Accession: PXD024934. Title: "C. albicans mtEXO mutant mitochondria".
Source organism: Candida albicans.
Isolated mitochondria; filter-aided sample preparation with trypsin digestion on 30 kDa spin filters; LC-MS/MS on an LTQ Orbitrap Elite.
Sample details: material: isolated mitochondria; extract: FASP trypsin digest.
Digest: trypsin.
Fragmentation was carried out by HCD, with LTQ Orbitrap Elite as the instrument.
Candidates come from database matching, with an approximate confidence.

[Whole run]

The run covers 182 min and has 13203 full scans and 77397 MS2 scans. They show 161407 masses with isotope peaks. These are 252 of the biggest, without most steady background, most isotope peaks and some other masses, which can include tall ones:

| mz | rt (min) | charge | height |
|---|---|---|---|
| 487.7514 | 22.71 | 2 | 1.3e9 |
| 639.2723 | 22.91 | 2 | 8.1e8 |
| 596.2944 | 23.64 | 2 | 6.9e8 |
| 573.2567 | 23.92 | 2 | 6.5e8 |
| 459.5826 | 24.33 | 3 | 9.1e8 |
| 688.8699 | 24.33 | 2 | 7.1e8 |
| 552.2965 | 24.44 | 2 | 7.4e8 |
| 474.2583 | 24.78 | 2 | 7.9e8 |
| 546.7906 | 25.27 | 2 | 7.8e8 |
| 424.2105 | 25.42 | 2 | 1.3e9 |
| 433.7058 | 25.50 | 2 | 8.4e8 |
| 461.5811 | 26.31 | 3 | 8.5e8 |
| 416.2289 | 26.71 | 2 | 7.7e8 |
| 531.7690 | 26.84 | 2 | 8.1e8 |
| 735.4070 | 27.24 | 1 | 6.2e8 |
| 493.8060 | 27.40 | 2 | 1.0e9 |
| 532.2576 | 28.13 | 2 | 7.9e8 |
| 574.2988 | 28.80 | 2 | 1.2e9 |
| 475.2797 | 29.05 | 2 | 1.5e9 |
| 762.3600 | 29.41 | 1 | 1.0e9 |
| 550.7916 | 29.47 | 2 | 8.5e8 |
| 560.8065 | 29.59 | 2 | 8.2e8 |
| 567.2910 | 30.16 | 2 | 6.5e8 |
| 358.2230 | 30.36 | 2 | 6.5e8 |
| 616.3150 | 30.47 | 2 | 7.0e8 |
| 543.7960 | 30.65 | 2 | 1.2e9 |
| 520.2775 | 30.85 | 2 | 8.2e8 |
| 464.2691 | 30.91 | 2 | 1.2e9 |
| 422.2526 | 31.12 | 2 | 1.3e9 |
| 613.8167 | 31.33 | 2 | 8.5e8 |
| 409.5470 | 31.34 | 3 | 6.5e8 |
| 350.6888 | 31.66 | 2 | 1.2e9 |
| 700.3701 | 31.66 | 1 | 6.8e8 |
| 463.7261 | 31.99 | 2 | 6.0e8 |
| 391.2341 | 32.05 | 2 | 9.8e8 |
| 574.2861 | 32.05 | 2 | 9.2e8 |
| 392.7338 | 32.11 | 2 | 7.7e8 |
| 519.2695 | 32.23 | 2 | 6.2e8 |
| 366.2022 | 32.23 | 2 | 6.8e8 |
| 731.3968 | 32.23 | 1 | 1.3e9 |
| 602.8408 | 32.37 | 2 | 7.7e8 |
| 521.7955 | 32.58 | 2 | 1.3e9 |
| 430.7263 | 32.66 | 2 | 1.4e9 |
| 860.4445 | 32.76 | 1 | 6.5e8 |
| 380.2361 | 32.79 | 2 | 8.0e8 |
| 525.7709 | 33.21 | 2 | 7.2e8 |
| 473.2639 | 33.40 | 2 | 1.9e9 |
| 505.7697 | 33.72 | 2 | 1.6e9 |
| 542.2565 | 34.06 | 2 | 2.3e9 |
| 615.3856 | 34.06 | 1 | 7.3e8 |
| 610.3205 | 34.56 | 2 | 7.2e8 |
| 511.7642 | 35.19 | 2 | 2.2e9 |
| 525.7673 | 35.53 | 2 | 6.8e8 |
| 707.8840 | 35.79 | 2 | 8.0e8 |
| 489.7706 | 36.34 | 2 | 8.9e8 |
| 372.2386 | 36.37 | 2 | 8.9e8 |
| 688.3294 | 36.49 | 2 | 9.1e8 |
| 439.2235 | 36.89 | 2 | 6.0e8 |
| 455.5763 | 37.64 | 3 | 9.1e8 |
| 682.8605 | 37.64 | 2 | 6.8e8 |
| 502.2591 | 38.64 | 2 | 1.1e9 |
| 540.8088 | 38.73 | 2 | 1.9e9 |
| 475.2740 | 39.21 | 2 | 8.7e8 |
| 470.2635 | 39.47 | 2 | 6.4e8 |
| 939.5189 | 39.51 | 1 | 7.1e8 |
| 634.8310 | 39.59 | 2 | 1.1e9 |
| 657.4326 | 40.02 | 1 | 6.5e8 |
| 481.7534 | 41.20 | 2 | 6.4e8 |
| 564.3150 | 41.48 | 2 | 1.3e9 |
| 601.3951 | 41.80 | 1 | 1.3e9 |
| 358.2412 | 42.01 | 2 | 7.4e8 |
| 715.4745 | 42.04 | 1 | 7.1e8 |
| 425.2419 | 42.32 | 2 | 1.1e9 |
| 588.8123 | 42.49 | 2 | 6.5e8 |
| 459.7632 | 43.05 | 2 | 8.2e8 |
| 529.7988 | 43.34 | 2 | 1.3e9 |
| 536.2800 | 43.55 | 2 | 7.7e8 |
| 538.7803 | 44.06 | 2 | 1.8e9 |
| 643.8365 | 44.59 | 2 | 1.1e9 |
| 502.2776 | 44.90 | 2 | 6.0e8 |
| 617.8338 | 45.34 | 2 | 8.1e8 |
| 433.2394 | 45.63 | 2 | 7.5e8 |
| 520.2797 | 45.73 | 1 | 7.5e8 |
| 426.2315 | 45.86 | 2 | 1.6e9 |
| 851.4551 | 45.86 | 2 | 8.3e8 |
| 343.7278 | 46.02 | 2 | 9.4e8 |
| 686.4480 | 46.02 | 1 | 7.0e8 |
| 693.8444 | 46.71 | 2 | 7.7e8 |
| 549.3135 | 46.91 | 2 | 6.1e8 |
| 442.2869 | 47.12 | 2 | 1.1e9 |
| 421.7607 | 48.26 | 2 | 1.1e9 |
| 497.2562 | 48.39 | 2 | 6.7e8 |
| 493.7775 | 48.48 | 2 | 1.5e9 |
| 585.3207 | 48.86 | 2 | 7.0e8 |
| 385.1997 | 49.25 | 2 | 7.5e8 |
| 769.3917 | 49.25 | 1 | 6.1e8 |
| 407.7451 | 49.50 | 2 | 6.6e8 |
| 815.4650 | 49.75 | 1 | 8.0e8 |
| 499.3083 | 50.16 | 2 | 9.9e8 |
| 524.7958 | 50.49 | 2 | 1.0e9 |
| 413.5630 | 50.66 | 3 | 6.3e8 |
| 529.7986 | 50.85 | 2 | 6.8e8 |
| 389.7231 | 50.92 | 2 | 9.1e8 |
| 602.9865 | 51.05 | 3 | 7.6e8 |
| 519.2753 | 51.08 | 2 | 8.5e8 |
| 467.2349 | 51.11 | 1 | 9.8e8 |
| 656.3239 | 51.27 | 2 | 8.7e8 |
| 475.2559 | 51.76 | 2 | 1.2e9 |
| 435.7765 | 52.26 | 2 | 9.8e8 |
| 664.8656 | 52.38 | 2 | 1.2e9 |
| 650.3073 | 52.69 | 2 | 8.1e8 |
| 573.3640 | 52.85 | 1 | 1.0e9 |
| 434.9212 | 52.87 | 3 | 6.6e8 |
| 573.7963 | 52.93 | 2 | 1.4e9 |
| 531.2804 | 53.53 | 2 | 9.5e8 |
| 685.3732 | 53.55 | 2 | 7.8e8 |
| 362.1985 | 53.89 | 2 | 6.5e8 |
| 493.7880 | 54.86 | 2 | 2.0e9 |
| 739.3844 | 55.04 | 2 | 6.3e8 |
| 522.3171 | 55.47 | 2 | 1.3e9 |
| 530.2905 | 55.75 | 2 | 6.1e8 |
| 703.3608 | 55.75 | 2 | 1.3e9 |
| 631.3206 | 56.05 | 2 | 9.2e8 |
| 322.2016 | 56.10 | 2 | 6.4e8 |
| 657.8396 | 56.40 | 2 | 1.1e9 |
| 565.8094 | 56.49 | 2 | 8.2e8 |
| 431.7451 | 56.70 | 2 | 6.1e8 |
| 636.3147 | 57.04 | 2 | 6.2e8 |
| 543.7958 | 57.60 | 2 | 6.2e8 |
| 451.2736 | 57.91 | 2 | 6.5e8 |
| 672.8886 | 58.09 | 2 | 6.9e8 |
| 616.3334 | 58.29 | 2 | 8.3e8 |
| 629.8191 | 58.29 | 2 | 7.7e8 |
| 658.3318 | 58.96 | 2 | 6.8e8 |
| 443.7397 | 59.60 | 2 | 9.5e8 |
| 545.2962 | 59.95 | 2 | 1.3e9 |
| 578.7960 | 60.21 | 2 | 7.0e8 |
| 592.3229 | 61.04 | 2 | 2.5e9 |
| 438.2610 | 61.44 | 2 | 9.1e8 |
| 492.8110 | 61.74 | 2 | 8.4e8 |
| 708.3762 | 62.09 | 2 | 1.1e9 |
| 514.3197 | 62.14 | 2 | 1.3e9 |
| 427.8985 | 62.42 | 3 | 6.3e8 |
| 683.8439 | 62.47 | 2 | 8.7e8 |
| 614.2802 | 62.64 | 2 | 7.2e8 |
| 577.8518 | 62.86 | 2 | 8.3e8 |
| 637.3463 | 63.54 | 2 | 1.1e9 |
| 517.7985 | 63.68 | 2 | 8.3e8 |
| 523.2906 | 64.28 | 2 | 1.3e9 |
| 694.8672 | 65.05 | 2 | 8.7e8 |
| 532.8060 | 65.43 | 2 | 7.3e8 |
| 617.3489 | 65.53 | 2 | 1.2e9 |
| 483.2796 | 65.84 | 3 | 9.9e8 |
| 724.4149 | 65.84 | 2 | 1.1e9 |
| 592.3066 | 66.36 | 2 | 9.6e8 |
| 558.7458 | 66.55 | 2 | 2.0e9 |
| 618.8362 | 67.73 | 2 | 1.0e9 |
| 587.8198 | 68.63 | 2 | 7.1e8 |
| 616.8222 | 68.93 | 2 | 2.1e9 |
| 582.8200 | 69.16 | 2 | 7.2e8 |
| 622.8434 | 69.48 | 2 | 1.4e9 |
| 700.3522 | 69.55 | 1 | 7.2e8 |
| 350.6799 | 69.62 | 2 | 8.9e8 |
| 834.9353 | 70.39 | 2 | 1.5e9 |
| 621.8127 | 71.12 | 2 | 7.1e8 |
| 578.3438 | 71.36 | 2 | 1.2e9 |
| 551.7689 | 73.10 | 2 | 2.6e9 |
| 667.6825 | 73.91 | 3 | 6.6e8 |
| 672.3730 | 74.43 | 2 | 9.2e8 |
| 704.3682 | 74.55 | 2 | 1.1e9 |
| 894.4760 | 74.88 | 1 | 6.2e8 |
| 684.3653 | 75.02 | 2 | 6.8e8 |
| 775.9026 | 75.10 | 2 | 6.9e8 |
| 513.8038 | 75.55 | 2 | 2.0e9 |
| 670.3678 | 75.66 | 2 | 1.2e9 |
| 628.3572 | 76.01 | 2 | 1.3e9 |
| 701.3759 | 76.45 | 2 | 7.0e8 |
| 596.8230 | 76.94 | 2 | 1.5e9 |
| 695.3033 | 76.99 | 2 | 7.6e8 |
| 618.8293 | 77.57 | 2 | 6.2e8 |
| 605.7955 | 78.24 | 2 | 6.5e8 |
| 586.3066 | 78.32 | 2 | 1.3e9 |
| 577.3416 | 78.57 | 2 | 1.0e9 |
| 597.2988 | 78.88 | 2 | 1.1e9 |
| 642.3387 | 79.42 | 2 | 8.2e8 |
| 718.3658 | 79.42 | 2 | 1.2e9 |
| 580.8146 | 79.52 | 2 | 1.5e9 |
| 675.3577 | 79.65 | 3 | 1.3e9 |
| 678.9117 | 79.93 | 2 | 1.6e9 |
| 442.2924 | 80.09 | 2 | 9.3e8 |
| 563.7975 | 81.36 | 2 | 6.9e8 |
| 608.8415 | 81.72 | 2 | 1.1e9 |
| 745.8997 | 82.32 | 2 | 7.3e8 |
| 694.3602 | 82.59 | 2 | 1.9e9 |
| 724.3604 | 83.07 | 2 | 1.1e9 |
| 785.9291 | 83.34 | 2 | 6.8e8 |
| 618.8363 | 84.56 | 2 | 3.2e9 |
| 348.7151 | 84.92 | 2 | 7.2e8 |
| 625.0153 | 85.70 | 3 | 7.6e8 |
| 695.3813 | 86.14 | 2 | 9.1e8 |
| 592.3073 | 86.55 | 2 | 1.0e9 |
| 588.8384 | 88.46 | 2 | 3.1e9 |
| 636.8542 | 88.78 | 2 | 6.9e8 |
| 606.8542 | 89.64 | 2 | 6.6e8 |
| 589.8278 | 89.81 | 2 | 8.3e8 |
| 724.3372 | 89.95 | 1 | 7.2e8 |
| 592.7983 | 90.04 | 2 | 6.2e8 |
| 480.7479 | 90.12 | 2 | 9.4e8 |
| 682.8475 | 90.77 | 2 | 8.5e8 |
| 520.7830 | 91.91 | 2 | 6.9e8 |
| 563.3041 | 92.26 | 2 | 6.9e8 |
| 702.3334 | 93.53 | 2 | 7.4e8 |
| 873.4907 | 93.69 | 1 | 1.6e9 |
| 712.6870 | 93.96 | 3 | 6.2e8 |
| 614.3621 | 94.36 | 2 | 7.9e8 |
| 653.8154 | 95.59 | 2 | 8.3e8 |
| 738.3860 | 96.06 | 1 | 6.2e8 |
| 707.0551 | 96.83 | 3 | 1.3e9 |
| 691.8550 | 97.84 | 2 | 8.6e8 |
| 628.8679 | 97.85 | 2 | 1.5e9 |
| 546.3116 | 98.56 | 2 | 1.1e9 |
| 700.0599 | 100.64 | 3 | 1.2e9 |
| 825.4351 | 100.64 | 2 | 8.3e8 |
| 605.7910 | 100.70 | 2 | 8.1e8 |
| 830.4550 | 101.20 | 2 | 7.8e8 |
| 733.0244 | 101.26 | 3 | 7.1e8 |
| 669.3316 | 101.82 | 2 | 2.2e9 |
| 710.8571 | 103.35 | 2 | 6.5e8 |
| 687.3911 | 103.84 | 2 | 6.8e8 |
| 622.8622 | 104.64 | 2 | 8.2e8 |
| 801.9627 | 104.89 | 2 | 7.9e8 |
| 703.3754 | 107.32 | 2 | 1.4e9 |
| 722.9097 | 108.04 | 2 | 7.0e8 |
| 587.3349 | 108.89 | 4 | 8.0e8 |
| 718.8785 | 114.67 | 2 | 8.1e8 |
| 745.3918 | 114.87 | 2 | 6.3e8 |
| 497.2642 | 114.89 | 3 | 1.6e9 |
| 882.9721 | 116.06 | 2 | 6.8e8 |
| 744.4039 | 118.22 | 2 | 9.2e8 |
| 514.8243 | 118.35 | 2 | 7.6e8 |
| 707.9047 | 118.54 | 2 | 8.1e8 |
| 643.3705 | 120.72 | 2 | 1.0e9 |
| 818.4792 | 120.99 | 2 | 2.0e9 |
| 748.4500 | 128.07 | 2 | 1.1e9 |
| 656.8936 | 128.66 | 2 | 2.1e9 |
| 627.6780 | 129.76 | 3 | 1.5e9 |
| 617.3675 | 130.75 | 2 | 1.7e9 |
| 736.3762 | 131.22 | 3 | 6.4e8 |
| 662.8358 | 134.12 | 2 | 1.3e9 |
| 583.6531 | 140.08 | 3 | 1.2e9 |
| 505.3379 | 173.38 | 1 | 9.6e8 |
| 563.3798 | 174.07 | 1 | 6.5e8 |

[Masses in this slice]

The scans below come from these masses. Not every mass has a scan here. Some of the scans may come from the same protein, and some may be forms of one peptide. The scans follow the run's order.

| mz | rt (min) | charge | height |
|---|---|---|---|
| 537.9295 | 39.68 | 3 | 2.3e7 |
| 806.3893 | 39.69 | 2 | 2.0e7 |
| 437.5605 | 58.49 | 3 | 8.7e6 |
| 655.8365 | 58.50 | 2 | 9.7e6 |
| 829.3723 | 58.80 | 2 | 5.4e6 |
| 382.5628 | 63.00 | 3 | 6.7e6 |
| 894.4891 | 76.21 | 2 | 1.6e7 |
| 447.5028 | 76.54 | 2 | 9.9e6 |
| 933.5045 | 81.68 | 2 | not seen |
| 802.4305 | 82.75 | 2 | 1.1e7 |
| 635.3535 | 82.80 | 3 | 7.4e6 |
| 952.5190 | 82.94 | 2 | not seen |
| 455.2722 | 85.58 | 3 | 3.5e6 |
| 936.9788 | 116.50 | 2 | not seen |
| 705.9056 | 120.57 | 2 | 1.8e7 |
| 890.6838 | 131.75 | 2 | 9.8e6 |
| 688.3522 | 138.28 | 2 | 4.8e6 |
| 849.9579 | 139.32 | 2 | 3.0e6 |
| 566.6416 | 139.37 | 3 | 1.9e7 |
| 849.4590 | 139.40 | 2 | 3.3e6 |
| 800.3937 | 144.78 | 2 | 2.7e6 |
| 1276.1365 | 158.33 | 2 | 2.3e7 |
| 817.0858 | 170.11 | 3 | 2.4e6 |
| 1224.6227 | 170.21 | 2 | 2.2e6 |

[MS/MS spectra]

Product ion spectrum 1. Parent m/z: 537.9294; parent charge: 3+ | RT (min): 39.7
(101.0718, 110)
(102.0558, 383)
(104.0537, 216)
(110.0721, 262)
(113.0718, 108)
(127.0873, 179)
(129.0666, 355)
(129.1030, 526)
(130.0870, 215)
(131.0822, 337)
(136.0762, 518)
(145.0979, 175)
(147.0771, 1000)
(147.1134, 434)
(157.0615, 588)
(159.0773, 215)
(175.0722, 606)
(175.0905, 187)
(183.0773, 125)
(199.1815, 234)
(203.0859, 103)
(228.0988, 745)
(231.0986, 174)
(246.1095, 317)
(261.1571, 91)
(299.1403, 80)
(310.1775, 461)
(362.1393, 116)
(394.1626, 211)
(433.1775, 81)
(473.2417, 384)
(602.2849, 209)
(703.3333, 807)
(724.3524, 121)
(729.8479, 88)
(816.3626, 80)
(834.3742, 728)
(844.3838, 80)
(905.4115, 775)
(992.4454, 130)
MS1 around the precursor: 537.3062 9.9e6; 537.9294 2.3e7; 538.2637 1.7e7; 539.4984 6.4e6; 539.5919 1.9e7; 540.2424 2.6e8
Proposed peptide: LLYTNYHDESQTK
Confidence: weak, 60%
Close rivals: anything else, weak, 40%
From: Domain found in Dishevelled, Egl-10, and Pleckstrin (DEP) family protein (FOB64_004089, A0A8H6F1P9), if the peptide is right
Peak identities: 101.0718 (imm Q); 102.0558 (imm E); 110.0721 (imm H); 129.1030 (y1-H2O); 130.0870 (y1-NH3); 136.0762 (imm Y); 147.1134 (y1); 199.1815 (a2); 844.3838 (y7)

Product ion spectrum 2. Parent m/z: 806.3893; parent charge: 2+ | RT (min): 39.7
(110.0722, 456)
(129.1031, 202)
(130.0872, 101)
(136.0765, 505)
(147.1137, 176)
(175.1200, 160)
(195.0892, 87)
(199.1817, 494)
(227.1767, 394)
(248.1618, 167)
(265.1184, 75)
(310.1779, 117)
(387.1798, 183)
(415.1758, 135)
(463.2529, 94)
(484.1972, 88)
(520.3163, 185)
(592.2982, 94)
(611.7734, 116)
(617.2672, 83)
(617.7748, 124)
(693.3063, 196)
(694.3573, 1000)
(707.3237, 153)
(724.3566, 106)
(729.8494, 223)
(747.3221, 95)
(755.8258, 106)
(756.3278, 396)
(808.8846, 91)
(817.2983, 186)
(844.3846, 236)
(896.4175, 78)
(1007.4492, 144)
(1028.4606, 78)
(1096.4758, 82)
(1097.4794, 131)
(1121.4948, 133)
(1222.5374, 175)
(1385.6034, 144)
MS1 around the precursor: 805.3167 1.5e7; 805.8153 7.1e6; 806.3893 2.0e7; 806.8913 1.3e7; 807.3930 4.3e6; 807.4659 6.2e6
Proposed peptide: LLYTNYHDESQTK
Confidence: very strong, 99%
Close rivals: nothing close
From: Domain found in Dishevelled, Egl-10, and Pleckstrin (DEP) family protein (FOB64_004089, A0A8H6F1P9)
Peak identities: 110.0722 (imm H); 129.1031 (y1-H2O); 130.0872 (y1-NH3); 136.0765 (imm Y); 147.1137 (y1); 199.1817 (a2); 227.1767 (b2); 248.1618 (y2); 265.1184 (int YT); 415.1758 (int NYH); 463.2529 (y4); 592.2982 (y5); 611.7734 (y10^2+); 693.3063 (y11^2+); 707.3237 (y6); 844.3846 (y7); 1007.4492 (y8); 1121.4948 (y9); 1222.5374 (y10); 1385.6034 (y11)

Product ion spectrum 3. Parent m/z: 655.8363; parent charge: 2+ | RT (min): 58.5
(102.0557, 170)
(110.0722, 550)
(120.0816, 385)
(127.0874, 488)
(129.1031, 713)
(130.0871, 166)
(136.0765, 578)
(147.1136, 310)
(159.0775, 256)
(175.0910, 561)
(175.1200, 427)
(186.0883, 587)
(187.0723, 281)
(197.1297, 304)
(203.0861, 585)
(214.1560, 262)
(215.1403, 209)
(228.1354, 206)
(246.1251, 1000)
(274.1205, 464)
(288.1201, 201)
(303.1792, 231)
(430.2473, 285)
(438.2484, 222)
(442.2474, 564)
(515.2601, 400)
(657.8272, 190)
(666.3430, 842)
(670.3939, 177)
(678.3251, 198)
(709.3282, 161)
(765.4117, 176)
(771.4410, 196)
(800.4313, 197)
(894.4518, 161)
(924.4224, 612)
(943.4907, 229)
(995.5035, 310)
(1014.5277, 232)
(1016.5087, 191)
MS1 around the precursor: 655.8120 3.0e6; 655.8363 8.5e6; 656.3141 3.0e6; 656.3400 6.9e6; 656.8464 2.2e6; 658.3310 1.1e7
Proposed peptide: AMLTEVPMGPHK
Confidence: very strong, 99%
Close rivals: nothing close
From: Domain found in Dishevelled, Egl-10, and Pleckstrin (DEP) family protein (FOB64_004089, A0A8H6F1P9)
Peak identities: 102.0557 (imm E); 110.0722 (imm H); 129.1031 (y1-H2O); 130.0871 (y1-NH3); 147.1136 (y1); 175.0910 (a2); 203.0861 (b2); 438.2484 (y4); 666.3430 (y6); 765.4117 (y7); 894.4518 (y8); 995.5035 (y9)

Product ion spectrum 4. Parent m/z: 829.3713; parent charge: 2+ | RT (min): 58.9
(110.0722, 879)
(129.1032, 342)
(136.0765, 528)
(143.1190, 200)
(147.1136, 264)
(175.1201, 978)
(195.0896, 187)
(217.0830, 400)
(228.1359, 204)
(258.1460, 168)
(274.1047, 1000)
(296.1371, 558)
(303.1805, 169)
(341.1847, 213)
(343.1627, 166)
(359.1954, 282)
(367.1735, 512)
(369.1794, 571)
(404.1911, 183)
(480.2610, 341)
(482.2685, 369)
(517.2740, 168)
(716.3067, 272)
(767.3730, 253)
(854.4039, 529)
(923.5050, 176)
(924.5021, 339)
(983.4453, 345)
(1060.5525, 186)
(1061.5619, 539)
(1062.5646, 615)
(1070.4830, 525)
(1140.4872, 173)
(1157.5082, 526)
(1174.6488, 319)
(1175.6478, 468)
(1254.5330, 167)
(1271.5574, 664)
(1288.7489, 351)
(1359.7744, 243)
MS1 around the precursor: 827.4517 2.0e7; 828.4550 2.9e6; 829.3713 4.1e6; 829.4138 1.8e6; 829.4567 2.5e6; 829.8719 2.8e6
Proposed peptide: TDGLNSSESSYLNDR
Confidence: very strong, 99%
Close rivals: nothing close
From: Domain found in Dishevelled, Egl-10, and Pleckstrin (DEP) family protein (FOB64_004089, A0A8H6F1P9)
Peak identities: 136.0765 (imm Y); 175.1201 (y1); 217.0830 (b2); 228.1359 (int LN); 274.1047 (b3); 343.1627 (int LND); 369.1794 (b4-H2O); 404.1911 (y3); 517.2740 (y4); 767.3730 (y6); 854.4039 (y7); 983.4453 (y8); 1070.4830 (y9); 1140.4872 (y10-NH3); 1157.5082 (y10); 1271.5574 (y11)

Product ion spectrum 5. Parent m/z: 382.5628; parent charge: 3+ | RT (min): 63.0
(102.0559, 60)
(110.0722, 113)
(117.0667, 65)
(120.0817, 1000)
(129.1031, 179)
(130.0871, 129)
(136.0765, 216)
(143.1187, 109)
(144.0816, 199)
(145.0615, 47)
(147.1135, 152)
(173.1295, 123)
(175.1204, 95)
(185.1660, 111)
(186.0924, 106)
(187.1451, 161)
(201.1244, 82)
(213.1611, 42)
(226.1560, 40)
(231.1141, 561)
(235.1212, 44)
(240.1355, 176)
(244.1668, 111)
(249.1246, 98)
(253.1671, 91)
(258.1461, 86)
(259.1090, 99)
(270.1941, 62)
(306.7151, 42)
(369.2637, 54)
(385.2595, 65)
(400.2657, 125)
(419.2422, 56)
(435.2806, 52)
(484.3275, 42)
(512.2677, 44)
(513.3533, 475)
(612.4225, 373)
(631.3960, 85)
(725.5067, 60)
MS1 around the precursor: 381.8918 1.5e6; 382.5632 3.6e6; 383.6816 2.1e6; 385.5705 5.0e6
Proposed peptide: EFGSLVLRPK
Confidence: very strong, 99%
Close rivals: nothing close
From: Domain found in Dishevelled, Egl-10, and Pleckstrin (DEP) family protein (FOB64_004089, A0A8H6F1P9)
Peak identities: 102.0559 (a1); 117.0667 (int GS-CO); 120.0817 (imm F); 129.1031 (y1-H2O); 130.0871 (y1-NH3); 145.0615 (int GS); 147.1135 (y1); 173.1295 (int SL-CO); 185.1660 (int LV-CO); 201.1244 (int SL); 213.1611 (int LV); 226.1560 (y2-H2O); 240.1355 (int GSL-H2O); 244.1668 (y2); 249.1246 (a2); 258.1461 (int GSL); 259.1090 (b2-H2O); 270.1941 (int LR); 306.7151 (y5^2+); 369.2637 (int VLR); 400.2657 (y3); 435.2806 (y8^2+); 513.3533 (y4); 612.4225 (y5); 725.5067 (y6)

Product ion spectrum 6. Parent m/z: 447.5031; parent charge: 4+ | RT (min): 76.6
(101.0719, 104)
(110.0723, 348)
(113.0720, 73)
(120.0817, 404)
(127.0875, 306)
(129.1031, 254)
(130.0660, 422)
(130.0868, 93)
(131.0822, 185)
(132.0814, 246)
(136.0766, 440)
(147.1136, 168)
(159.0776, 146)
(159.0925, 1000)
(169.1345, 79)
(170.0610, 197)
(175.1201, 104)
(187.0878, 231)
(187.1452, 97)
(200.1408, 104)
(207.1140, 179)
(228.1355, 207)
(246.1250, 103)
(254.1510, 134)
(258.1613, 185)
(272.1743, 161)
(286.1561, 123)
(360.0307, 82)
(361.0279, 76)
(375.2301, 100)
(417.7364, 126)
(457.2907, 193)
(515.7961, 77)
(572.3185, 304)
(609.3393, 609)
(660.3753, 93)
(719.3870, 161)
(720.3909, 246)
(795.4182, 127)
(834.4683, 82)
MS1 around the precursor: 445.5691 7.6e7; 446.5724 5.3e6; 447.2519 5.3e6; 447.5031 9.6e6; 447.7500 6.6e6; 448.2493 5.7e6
Proposed peptide: INLWTQPVHLSNVHK at M+1
Confidence: moderate, 75%
Close rivals: anything else, very weak, 25%
From: Domain found in Dishevelled, Egl-10, and Pleckstrin (DEP) family protein (FOB64_004089, A0A8H6F1P9), if the peptide is right
Peak identities: 101.0719 (imm Q); 110.0723 (imm H); 129.1031 (y1-H2O); 130.0868 (y1-NH3); 147.1136 (y1); 159.0925 (imm W); 200.1408 (a2); 228.1355 (b2); 417.7364 (y7^2+); 515.7961 (y9^2+); 834.4683 (y7)

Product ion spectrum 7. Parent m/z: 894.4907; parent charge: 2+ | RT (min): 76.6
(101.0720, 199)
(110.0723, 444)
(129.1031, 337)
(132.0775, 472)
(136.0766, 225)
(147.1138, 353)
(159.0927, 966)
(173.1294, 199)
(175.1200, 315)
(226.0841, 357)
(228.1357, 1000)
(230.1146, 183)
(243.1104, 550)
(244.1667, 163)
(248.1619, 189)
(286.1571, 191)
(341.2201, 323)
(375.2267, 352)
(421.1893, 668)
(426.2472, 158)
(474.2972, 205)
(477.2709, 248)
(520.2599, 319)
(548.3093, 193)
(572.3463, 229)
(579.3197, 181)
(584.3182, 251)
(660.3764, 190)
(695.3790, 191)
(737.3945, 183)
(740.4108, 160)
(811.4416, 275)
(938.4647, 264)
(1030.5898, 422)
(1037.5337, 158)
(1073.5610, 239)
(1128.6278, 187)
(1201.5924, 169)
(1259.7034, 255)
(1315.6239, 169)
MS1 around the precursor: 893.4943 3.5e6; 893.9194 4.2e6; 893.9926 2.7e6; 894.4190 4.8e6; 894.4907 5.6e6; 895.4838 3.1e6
Proposed peptide: INLWTQPVHLSNVHK at M+2
Confidence: weak, 45%
Close rivals: INLWTQ[Deamidated]PVHLSNVHK at M+1, very weak, 15%; anything else, weak, 40%
From: Domain found in Dishevelled, Egl-10, and Pleckstrin (DEP) family protein (FOB64_004089, A0A8H6F1P9), if the peptide is right
Peak identities under the best match: 101.0720 (imm Q); 110.0723 (imm H); 129.1031 (y1-H2O); 147.1138 (y1); 159.0927 (imm W); 228.1357 (b2); 341.2201 (b3); 584.3182 (y5); 811.4416 (b14-H2O^2+); 1030.5898 (y9); 1259.7034 (y11)

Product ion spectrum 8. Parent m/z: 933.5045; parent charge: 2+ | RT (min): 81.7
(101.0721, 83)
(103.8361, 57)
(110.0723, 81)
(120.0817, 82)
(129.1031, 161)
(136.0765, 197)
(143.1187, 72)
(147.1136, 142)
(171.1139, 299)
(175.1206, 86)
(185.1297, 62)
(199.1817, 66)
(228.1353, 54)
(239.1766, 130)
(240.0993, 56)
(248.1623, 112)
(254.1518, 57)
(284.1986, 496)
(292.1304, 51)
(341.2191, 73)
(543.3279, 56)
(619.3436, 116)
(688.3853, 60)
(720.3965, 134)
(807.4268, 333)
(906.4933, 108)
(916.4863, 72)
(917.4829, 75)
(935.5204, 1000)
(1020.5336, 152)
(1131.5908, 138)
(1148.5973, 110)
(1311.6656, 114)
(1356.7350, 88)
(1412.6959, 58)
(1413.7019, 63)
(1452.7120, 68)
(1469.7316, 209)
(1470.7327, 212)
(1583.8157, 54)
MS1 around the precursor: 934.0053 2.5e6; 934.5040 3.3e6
Proposed peptide: VAILGTYQNVSTGSNITK
Confidence: very strong, 99%
Close rivals: nothing close
From: Domain found in Dishevelled, Egl-10, and Pleckstrin (DEP) family protein (FOB64_004089, A0A8H6F1P9)
Peak identities: 101.0721 (imm Q); 129.1031 (y1-H2O); 136.0765 (imm Y); 143.1187 (a2); 147.1136 (y1); 171.1139 (b2); 185.1297 (int AI); 228.1353 (int NI); 248.1623 (y2); 284.1986 (b3); 292.1304 (int YQ); 619.3436 (y6); 720.3965 (y7); 807.4268 (y8); 906.4933 (y9); 1020.5336 (y10); 1148.5973 (y11); 1311.6656 (y12); 1452.7120 (y14-NH3); 1469.7316 (y14); 1470.7327 (y14 isotope)

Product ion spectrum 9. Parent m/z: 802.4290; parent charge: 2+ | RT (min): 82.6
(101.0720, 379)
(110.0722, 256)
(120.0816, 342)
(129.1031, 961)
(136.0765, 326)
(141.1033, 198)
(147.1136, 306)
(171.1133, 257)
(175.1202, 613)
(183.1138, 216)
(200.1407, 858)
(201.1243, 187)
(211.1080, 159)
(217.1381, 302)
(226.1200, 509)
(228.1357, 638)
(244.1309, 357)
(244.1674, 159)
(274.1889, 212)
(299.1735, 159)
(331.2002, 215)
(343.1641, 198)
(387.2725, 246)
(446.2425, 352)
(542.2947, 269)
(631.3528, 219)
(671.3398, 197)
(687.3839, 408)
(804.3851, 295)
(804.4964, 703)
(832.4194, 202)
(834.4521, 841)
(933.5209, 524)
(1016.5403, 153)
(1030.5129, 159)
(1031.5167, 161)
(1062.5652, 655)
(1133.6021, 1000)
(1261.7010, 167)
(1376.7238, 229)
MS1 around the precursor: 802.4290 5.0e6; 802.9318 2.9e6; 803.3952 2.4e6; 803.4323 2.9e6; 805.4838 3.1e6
Proposed peptide: NLDKAEVFGQDLVR
Confidence: very strong, 99%
Close rivals: nothing close
From: Domain found in Dishevelled, Egl-10, and Pleckstrin (DEP) family protein (FOB64_004089, A0A8H6F1P9)
Peak identities: 101.0720 (imm Q); 120.0816 (imm F); 175.1202 (y1); 200.1407 (a2); 211.1080 (b2-NH3); 228.1357 (b2); 244.1309 (int DK); 274.1889 (y2); 343.1641 (b3); 387.2725 (y3); 542.2947 (b5); 631.3528 (y11^2+); 671.3398 (b6); 687.3839 (y6); 834.4521 (y7); 933.5209 (y8); 1062.5652 (y9); 1133.6021 (y10); 1261.7010 (y11); 1376.7238 (y12)

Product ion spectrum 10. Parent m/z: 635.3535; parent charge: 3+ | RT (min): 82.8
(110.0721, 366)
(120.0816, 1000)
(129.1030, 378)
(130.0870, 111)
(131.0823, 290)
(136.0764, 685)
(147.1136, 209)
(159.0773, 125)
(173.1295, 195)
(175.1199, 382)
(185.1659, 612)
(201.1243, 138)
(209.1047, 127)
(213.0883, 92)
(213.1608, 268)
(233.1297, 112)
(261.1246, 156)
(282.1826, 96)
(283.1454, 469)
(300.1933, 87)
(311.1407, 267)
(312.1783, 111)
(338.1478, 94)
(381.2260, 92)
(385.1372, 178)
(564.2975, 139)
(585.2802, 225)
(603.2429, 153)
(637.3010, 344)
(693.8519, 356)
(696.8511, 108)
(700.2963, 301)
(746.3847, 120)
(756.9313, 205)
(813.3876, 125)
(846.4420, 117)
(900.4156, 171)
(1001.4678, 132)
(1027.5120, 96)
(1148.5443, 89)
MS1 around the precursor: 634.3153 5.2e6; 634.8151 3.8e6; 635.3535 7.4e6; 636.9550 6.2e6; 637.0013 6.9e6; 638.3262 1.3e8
Proposed peptide: LVSIVGTQDKDLAGGFQR
Confidence: strong, 90%
Close rivals: nothing close
From: Domain found in Dishevelled, Egl-10, and Pleckstrin (DEP) family protein (FOB64_004089, A0A8H6F1P9)
Peak identities: 120.0816 (imm F); 175.1199 (y1); 185.1659 (a2); 213.1608 (b2); 282.1826 (b3-H2O); 300.1933 (b3); 564.2975 (y5); 696.8511 (y13^2+); 746.3847 (y14^2+); 846.4420 (y16^2+)

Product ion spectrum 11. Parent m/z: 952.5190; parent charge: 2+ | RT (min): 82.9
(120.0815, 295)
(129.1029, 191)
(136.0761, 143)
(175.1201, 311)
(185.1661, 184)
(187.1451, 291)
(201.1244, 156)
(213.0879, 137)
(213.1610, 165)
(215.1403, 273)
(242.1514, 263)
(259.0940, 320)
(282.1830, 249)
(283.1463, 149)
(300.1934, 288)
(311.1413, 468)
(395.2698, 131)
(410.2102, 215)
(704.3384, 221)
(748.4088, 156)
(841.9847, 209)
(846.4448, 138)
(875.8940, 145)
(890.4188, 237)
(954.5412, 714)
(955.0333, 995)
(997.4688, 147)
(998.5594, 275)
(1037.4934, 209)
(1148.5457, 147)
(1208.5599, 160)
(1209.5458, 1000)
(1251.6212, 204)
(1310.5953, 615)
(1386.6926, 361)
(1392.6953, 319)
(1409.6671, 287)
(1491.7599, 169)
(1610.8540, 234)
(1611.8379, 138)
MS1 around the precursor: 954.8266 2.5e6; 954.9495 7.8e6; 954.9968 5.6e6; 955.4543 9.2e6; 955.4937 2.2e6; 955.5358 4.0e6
The same neutral mass as scan 10, in a different charge state and at about the same time. Recurring here: scan 10's b2, b3, y1 and y16^2+.
Proposed peptide: LVSIVGTQDKDLAGGFQR
Confidence: strong, 90%
Close rivals: nothing close
From: Domain found in Dishevelled, Egl-10, and Pleckstrin (DEP) family protein (FOB64_004089, A0A8H6F1P9)
Peak identities: 120.0815 (imm F); 175.1201 (y1); 185.1661 (a2); 213.1610 (b2); 242.1514 (int LAG); 282.1830 (b3-H2O); 300.1934 (b3); 395.2698 (b4-H2O); 748.4088 (y7); 846.4448 (y16^2+); 1392.6953 (y13); 1491.7599 (y14)

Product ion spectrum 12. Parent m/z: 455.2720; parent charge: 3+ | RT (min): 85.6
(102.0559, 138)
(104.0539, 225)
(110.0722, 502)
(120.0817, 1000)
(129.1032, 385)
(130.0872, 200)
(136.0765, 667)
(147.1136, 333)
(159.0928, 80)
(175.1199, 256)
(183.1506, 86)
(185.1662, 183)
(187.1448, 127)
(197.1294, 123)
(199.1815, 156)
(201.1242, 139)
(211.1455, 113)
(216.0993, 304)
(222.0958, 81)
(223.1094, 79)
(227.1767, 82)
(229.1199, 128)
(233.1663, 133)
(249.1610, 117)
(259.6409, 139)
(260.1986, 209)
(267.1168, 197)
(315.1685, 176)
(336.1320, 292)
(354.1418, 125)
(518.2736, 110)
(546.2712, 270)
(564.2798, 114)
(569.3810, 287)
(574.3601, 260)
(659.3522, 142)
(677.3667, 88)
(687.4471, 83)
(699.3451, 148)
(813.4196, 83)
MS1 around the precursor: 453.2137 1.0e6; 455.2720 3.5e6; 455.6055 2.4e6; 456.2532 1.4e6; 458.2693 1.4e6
Proposed peptide: ESHPLLITNVLK
Confidence: very strong, 99%
Close rivals: nothing close
From: Domain found in Dishevelled, Egl-10, and Pleckstrin (DEP) family protein (FOB64_004089, A0A8H6F1P9)
Peak identities: 102.0559 (a1); 110.0722 (imm H); 129.1032 (y1-H2O); 130.0872 (y1-NH3); 147.1136 (y1); 260.1986 (y2); 315.1685 (int TNV); 336.1320 (b3-H2O); 354.1418 (b3); 546.2712 (b5-H2O); 564.2798 (b5); 574.3601 (y5); 659.3522 (b6-H2O); 677.3667 (b6); 687.4471 (y6)

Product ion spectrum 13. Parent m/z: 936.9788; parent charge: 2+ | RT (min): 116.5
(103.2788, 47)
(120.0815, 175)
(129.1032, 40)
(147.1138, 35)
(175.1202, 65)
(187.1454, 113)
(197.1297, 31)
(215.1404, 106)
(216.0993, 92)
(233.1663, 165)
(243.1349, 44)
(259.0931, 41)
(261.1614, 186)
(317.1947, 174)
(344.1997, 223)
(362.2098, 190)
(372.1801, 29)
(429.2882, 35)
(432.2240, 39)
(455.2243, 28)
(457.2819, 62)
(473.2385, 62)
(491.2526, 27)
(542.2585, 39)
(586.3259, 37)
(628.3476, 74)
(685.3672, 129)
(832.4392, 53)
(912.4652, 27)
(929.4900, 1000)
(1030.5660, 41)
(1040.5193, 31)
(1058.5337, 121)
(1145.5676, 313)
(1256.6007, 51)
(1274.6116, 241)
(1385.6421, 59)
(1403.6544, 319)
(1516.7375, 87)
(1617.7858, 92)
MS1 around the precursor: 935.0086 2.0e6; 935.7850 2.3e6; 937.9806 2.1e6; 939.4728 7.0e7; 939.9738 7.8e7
Proposed peptide: SQLN[Deamidated]GVQDPNEIMSVLK
Confidence: very weak, 35%
Close rivals: SQLNGVQ[Deamidated]DPNEIMSVLK, very weak, 25%; anything else, weak, 40%
From: Domain found in Dishevelled, Egl-10, and Pleckstrin (DEP) family protein (FOB64_004089, A0A8H6F1P9), if the peptide is right
Peak identities under the best match: 129.1032 (y1-H2O); 147.1138 (y1); 216.0993 (b2); 1030.5660 (y9); 1145.5676 (y10); 1256.6007 (y11-NH3)

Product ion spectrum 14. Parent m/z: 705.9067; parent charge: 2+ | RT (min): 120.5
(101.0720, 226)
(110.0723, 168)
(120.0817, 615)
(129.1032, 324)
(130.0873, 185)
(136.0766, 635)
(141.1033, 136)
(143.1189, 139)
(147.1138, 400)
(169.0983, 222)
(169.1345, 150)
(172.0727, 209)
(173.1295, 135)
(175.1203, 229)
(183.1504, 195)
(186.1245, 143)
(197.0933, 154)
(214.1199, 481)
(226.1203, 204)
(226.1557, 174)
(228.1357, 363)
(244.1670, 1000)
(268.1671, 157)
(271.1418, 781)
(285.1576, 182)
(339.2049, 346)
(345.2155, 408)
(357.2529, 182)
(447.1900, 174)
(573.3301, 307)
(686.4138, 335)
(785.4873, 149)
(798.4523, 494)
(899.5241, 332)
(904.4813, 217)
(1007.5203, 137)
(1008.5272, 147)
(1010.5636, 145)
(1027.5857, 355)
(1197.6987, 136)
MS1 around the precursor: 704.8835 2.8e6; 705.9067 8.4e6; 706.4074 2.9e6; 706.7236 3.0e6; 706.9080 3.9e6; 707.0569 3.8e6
Proposed peptide: VNGLQNVLSELPK
Confidence: very strong, 99%
Close rivals: nothing close
From: Domain found in Dishevelled, Egl-10, and Pleckstrin (DEP) family protein (FOB64_004089, A0A8H6F1P9)
Peak identities: 101.0720 (imm Q); 129.1032 (y1-H2O); 130.0873 (y1-NH3); 147.1138 (y1); 172.0727 (int NG); 186.1245 (a2); 197.0933 (b2-NH3); 214.1199 (b2); 226.1557 (y2-H2O); 244.1670 (y2); 271.1418 (b3); 285.1576 (int NGL); 357.2529 (y3); 573.3301 (y5); 686.4138 (y6); 785.4873 (y7); 899.5241 (y8); 1010.5636 (y9-NH3); 1027.5857 (y9); 1197.6987 (y11)

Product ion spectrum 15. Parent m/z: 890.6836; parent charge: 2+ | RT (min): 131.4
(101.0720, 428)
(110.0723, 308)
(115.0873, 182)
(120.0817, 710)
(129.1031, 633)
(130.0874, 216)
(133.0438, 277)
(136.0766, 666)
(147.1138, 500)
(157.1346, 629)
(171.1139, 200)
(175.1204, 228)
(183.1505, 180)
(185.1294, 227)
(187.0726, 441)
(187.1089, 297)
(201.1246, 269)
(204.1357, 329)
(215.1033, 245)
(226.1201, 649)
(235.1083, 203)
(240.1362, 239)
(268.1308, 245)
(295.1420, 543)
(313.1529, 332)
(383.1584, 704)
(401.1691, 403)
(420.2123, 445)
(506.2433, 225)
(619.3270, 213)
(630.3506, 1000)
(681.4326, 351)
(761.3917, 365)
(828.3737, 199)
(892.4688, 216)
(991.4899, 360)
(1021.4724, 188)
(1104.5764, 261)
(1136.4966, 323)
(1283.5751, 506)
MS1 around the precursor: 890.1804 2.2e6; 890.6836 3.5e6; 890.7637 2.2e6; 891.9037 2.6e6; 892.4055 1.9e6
Proposed peptide: unknown

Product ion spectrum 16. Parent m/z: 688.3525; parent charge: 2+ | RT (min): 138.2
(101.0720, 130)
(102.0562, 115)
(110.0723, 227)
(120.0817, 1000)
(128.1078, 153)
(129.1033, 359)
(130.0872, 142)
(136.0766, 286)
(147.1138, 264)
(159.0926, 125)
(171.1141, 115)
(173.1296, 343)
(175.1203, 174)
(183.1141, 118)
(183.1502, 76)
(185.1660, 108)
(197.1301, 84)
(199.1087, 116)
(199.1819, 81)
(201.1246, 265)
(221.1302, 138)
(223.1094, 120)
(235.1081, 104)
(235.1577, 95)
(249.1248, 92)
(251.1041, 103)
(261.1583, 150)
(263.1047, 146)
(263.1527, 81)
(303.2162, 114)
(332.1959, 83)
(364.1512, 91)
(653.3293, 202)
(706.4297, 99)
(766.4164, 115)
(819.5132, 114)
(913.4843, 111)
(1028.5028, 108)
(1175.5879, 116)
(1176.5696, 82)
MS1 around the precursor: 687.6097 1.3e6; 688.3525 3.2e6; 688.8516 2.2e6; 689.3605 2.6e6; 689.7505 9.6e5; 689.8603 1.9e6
Proposed peptide: VTFDFLSSFANK
Confidence: very strong, 99%
Close rivals: nothing close
From: Domain found in Dishevelled, Egl-10, and Pleckstrin (DEP) family protein (FOB64_004089, A0A8H6F1P9)
Peak identities: 120.0817 (imm F); 129.1033 (y1-H2O); 130.0872 (y1-NH3); 147.1138 (y1); 173.1296 (a2); 183.1141 (b2-H2O); 201.1246 (b2); 221.1302 (int TF-CO); 235.1081 (int SF); 249.1248 (int TF); 261.1583 (y2); 263.1047 (int FD); 332.1959 (y3); 364.1512 (int TFD); 653.3293 (y6); 766.4164 (y7); 913.4843 (y8); 1028.5028 (y9); 1175.5879 (y10)

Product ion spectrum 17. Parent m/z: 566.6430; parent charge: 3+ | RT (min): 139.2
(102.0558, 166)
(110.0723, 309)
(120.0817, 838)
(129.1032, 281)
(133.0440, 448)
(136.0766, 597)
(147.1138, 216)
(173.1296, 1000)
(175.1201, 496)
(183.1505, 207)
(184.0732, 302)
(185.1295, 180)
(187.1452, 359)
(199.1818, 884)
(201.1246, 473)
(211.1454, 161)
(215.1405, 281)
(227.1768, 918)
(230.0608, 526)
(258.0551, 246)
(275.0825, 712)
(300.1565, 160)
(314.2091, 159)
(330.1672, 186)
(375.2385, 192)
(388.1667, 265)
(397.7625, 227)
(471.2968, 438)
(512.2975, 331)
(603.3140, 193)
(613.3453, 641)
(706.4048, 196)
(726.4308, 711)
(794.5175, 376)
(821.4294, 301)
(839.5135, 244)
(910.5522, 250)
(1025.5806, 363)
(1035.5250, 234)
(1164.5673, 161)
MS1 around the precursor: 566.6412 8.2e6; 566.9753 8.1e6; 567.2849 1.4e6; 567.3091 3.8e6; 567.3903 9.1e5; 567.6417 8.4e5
Proposed peptide: C[Carbamidomethyl]NLATLDAILTHLSR
Confidence: very strong, 99%
Close rivals: nothing close
From: Domain found in Dishevelled, Egl-10, and Pleckstrin (DEP) family protein (FOB64_004089, A0A8H6F1P9)
Peak identities: 110.0723 (imm H); 133.0440 (a1); 175.1201 (y1); 258.0551 (b2-NH3); 275.0825 (b2); 300.1565 (int LDA); 330.1672 (int TLD); 375.2385 (y3); 388.1667 (b3); 512.2975 (y4); 613.3453 (y5); 726.4308 (y6); 839.5135 (y7); 910.5522 (y8); 1025.5806 (y9)

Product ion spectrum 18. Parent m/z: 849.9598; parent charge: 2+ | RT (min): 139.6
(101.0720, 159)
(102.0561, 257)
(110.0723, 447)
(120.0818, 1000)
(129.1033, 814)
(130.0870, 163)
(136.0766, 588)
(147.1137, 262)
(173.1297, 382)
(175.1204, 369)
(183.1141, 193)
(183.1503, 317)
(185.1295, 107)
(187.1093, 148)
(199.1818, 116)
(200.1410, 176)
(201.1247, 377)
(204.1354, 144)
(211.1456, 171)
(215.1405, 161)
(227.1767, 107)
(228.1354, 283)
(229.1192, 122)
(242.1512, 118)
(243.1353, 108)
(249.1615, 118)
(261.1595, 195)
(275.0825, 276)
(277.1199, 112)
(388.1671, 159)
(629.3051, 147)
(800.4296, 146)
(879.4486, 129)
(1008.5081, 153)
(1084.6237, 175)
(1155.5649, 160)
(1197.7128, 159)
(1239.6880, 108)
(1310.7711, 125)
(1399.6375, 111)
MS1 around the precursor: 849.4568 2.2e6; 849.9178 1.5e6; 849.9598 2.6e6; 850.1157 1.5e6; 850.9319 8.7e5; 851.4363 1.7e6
Proposed peptide: no peptide assigned

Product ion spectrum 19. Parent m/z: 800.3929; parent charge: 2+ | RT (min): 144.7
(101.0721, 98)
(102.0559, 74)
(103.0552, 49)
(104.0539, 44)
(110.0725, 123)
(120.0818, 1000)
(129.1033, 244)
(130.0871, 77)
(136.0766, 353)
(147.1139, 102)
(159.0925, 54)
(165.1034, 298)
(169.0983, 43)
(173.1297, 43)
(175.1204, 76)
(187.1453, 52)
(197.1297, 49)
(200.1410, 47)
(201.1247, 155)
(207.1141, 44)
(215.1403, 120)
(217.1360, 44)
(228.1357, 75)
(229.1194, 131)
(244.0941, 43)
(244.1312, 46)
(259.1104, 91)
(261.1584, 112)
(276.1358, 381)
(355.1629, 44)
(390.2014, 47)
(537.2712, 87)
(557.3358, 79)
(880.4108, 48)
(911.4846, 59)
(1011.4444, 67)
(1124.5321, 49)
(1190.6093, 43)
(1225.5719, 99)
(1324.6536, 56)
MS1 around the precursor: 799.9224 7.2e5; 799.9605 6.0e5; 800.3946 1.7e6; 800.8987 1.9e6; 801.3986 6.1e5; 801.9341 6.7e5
Proposed peptide: FQVTLMDDLFENK
Confidence: very strong, 99%
Close rivals: nothing close
From: Domain found in Dishevelled, Egl-10, and Pleckstrin (DEP) family protein (FOB64_004089, A0A8H6F1P9)
Peak identities: 101.0721 (imm Q); 102.0559 (imm E); 104.0539 (imm M); 120.0818 (imm F); 129.1033 (y1-H2O); 130.0871 (y1-NH3); 147.1139 (y1); 173.1297 (int VT-CO); 187.1453 (int TL-CO); 197.1297 (int TL-H2O); 200.1410 (int QV-CO); 201.1247 (int VT); 215.1403 (int TL); 228.1357 (int QV); 229.1194 (int DL); 244.0941 (int EN); 244.1312 (y2-NH3); 259.1104 (b2-NH3); 261.1584 (y2); 276.1358 (b2); 390.2014 (y3); 537.2712 (y4); 880.4108 (y7); 1011.4444 (y8); 1124.5321 (y9); 1225.5719 (y10); 1324.6536 (y11)

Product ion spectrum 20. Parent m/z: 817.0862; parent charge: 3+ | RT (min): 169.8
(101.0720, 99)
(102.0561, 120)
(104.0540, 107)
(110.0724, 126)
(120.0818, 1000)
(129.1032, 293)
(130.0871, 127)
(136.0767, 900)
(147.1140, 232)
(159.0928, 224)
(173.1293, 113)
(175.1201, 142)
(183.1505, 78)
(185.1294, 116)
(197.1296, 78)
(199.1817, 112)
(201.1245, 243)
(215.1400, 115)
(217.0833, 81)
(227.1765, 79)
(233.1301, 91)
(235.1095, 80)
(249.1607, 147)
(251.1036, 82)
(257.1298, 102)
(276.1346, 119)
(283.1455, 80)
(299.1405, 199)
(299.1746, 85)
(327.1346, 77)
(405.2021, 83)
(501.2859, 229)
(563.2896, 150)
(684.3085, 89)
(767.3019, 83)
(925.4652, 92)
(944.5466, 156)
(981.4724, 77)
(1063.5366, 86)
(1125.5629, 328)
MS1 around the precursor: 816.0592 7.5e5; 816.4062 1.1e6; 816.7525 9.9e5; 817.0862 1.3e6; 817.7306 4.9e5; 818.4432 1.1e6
Proposed peptide: LYFMELPDSIIPYNNYDVIK at M+2
Confidence: weak, 50%
Close rivals: anything else, weak, 50%
From: Domain found in Dishevelled, Egl-10, and Pleckstrin (DEP) family protein (FOB64_004089, A0A8H6F1P9), if the peptide is right
Peak identities: 102.0561 (imm E); 104.0540 (imm M); 120.0818 (imm F); 129.1032 (y1-H2O); 130.0871 (y1-NH3); 136.0767 (imm Y); 147.1140 (y1); 173.1293 (int SI-CO); 199.1817 (int II-CO); 201.1245 (int SI); 227.1765 (int II); 249.1607 (a2); 563.2896 (y9^2+); 684.3085 (b5); 767.3019 (int PYNNYD); 1125.5629 (y9)

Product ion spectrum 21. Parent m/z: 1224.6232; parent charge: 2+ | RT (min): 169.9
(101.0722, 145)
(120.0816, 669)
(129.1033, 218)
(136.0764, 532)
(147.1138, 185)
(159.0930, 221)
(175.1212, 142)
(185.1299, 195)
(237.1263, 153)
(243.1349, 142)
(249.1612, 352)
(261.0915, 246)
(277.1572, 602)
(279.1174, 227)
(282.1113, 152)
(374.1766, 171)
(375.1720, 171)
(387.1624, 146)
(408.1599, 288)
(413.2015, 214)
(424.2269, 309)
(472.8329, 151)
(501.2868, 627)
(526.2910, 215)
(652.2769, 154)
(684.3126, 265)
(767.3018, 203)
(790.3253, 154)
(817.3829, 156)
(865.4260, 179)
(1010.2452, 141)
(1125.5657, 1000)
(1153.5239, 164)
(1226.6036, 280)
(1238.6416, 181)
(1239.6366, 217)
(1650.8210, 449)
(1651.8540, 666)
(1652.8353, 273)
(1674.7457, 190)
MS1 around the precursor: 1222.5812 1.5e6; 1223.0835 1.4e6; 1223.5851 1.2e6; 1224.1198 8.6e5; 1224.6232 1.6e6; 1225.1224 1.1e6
Proposed peptide: LYFMELPDSIIPYNNYDVIK at M+1
Confidence: strong, 90%
Close rivals: nothing close
From: Domain found in Dishevelled, Egl-10, and Pleckstrin (DEP) family protein (FOB64_004089, A0A8H6F1P9)
Peak identities: 120.0816 (imm F); 129.1033 (y1-H2O); 136.0764 (imm Y); 147.1138 (y1); 243.1349 (int EL); 249.1612 (a2); 261.0915 (int ME); 277.1572 (b2); 279.1174 (int FM); 374.1766 (int MEL); 375.1720 (int PYN); 408.1599 (int FME); 424.2269 (b3); 526.2910 (int PDSII); 652.2769 (int PYNNY); 684.3126 (b5); 767.3018 (int PYNNYD); 1125.5657 (y9); 1238.6416 (y10); 1239.6366 (y10 isotope)

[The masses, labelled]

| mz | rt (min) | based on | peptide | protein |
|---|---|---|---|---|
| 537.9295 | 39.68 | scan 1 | LLYTNYHDESQTK (uncertain) | Domain found in Dishevelled, Egl-10, and Pleckstrin (DEP) family protein (A0A8H6F1P9), if the peptide is right |
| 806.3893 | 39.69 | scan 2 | LLYTNYHDESQTK | Domain found in Dishevelled, Egl-10, and Pleckstrin (DEP) family protein (A0A8H6F1P9) |
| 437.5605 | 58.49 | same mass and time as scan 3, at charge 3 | AMLTEVPMGPHK | Domain found in Dishevelled, Egl-10, and Pleckstrin (DEP) family protein (A0A8H6F1P9) |
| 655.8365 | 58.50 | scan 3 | AMLTEVPMGPHK | Domain found in Dishevelled, Egl-10, and Pleckstrin (DEP) family protein (A0A8H6F1P9) |
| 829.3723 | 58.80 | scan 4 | TDGLNSSESSYLNDR | Domain found in Dishevelled, Egl-10, and Pleckstrin (DEP) family protein (A0A8H6F1P9) |
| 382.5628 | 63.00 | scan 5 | EFGSLVLRPK | Domain found in Dishevelled, Egl-10, and Pleckstrin (DEP) family protein (A0A8H6F1P9) |
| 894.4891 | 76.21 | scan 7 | INLWTQPVHLSNVHK at M+2 (only a guess) | Domain found in Dishevelled, Egl-10, and Pleckstrin (DEP) family protein (A0A8H6F1P9), if the peptide is right |
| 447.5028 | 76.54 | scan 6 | INLWTQPVHLSNVHK at M+1 (uncertain) | Domain found in Dishevelled, Egl-10, and Pleckstrin (DEP) family protein (A0A8H6F1P9), if the peptide is right |
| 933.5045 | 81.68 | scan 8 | VAILGTYQNVSTGSNITK | Domain found in Dishevelled, Egl-10, and Pleckstrin (DEP) family protein (A0A8H6F1P9) |
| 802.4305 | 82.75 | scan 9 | NLDKAEVFGQDLVR | Domain found in Dishevelled, Egl-10, and Pleckstrin (DEP) family protein (A0A8H6F1P9) |
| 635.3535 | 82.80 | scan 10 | LVSIVGTQDKDLAGGFQR | Domain found in Dishevelled, Egl-10, and Pleckstrin (DEP) family protein (A0A8H6F1P9) |
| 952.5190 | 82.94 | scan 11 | LVSIVGTQDKDLAGGFQR | Domain found in Dishevelled, Egl-10, and Pleckstrin (DEP) family protein (A0A8H6F1P9) |
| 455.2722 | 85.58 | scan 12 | ESHPLLITNVLK | Domain found in Dishevelled, Egl-10, and Pleckstrin (DEP) family protein (A0A8H6F1P9) |
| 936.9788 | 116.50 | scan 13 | SQLN[Deamidated]GVQDPNEIMSVLK (only a guess) | Domain found in Dishevelled, Egl-10, and Pleckstrin (DEP) family protein (A0A8H6F1P9), if the peptide is right |
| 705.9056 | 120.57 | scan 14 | VNGLQNVLSELPK | Domain found in Dishevelled, Egl-10, and Pleckstrin (DEP) family protein (A0A8H6F1P9) |
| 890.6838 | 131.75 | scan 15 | unlabelled | - |
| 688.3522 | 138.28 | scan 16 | VTFDFLSSFANK | Domain found in Dishevelled, Egl-10, and Pleckstrin (DEP) family protein (A0A8H6F1P9) |
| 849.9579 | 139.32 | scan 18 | unlabelled | - |
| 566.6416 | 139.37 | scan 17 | C[Carbamidomethyl]NLATLDAILTHLSR | Domain found in Dishevelled, Egl-10, and Pleckstrin (DEP) family protein (A0A8H6F1P9) |
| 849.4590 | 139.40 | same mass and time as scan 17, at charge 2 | C[Carbamidomethyl]NLATLDAILTHLSR | Domain found in Dishevelled, Egl-10, and Pleckstrin (DEP) family protein (A0A8H6F1P9) |
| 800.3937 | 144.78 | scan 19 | FQVTLMDDLFENK | Domain found in Dishevelled, Egl-10, and Pleckstrin (DEP) family protein (A0A8H6F1P9) |
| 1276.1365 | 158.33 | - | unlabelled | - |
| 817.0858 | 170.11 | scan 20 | LYFMELPDSIIPYNNYDVIK at M+2 (uncertain) | Domain found in Dishevelled, Egl-10, and Pleckstrin (DEP) family protein (A0A8H6F1P9), if the peptide is right |
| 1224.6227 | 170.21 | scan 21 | LYFMELPDSIIPYNNYDVIK at M+1 | Domain found in Dishevelled, Egl-10, and Pleckstrin (DEP) family protein (A0A8H6F1P9) |

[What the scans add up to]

- Scans 2, 3, 4, 5, 8, 9, 10, 11, 12, 14, 16, 17, 19 and 21: 13 peptides of Domain found in Dishevelled, Egl-10, and Pleckstrin (DEP) family protein (FOB64_004089, A0A8H6F1P9). These scans cover residues 219-248, 260-273, 399-410, 539-583, 586-631 and 636-673 of its 865 residues. Scans 1, 6, 7, 13 and 20 may belong here too.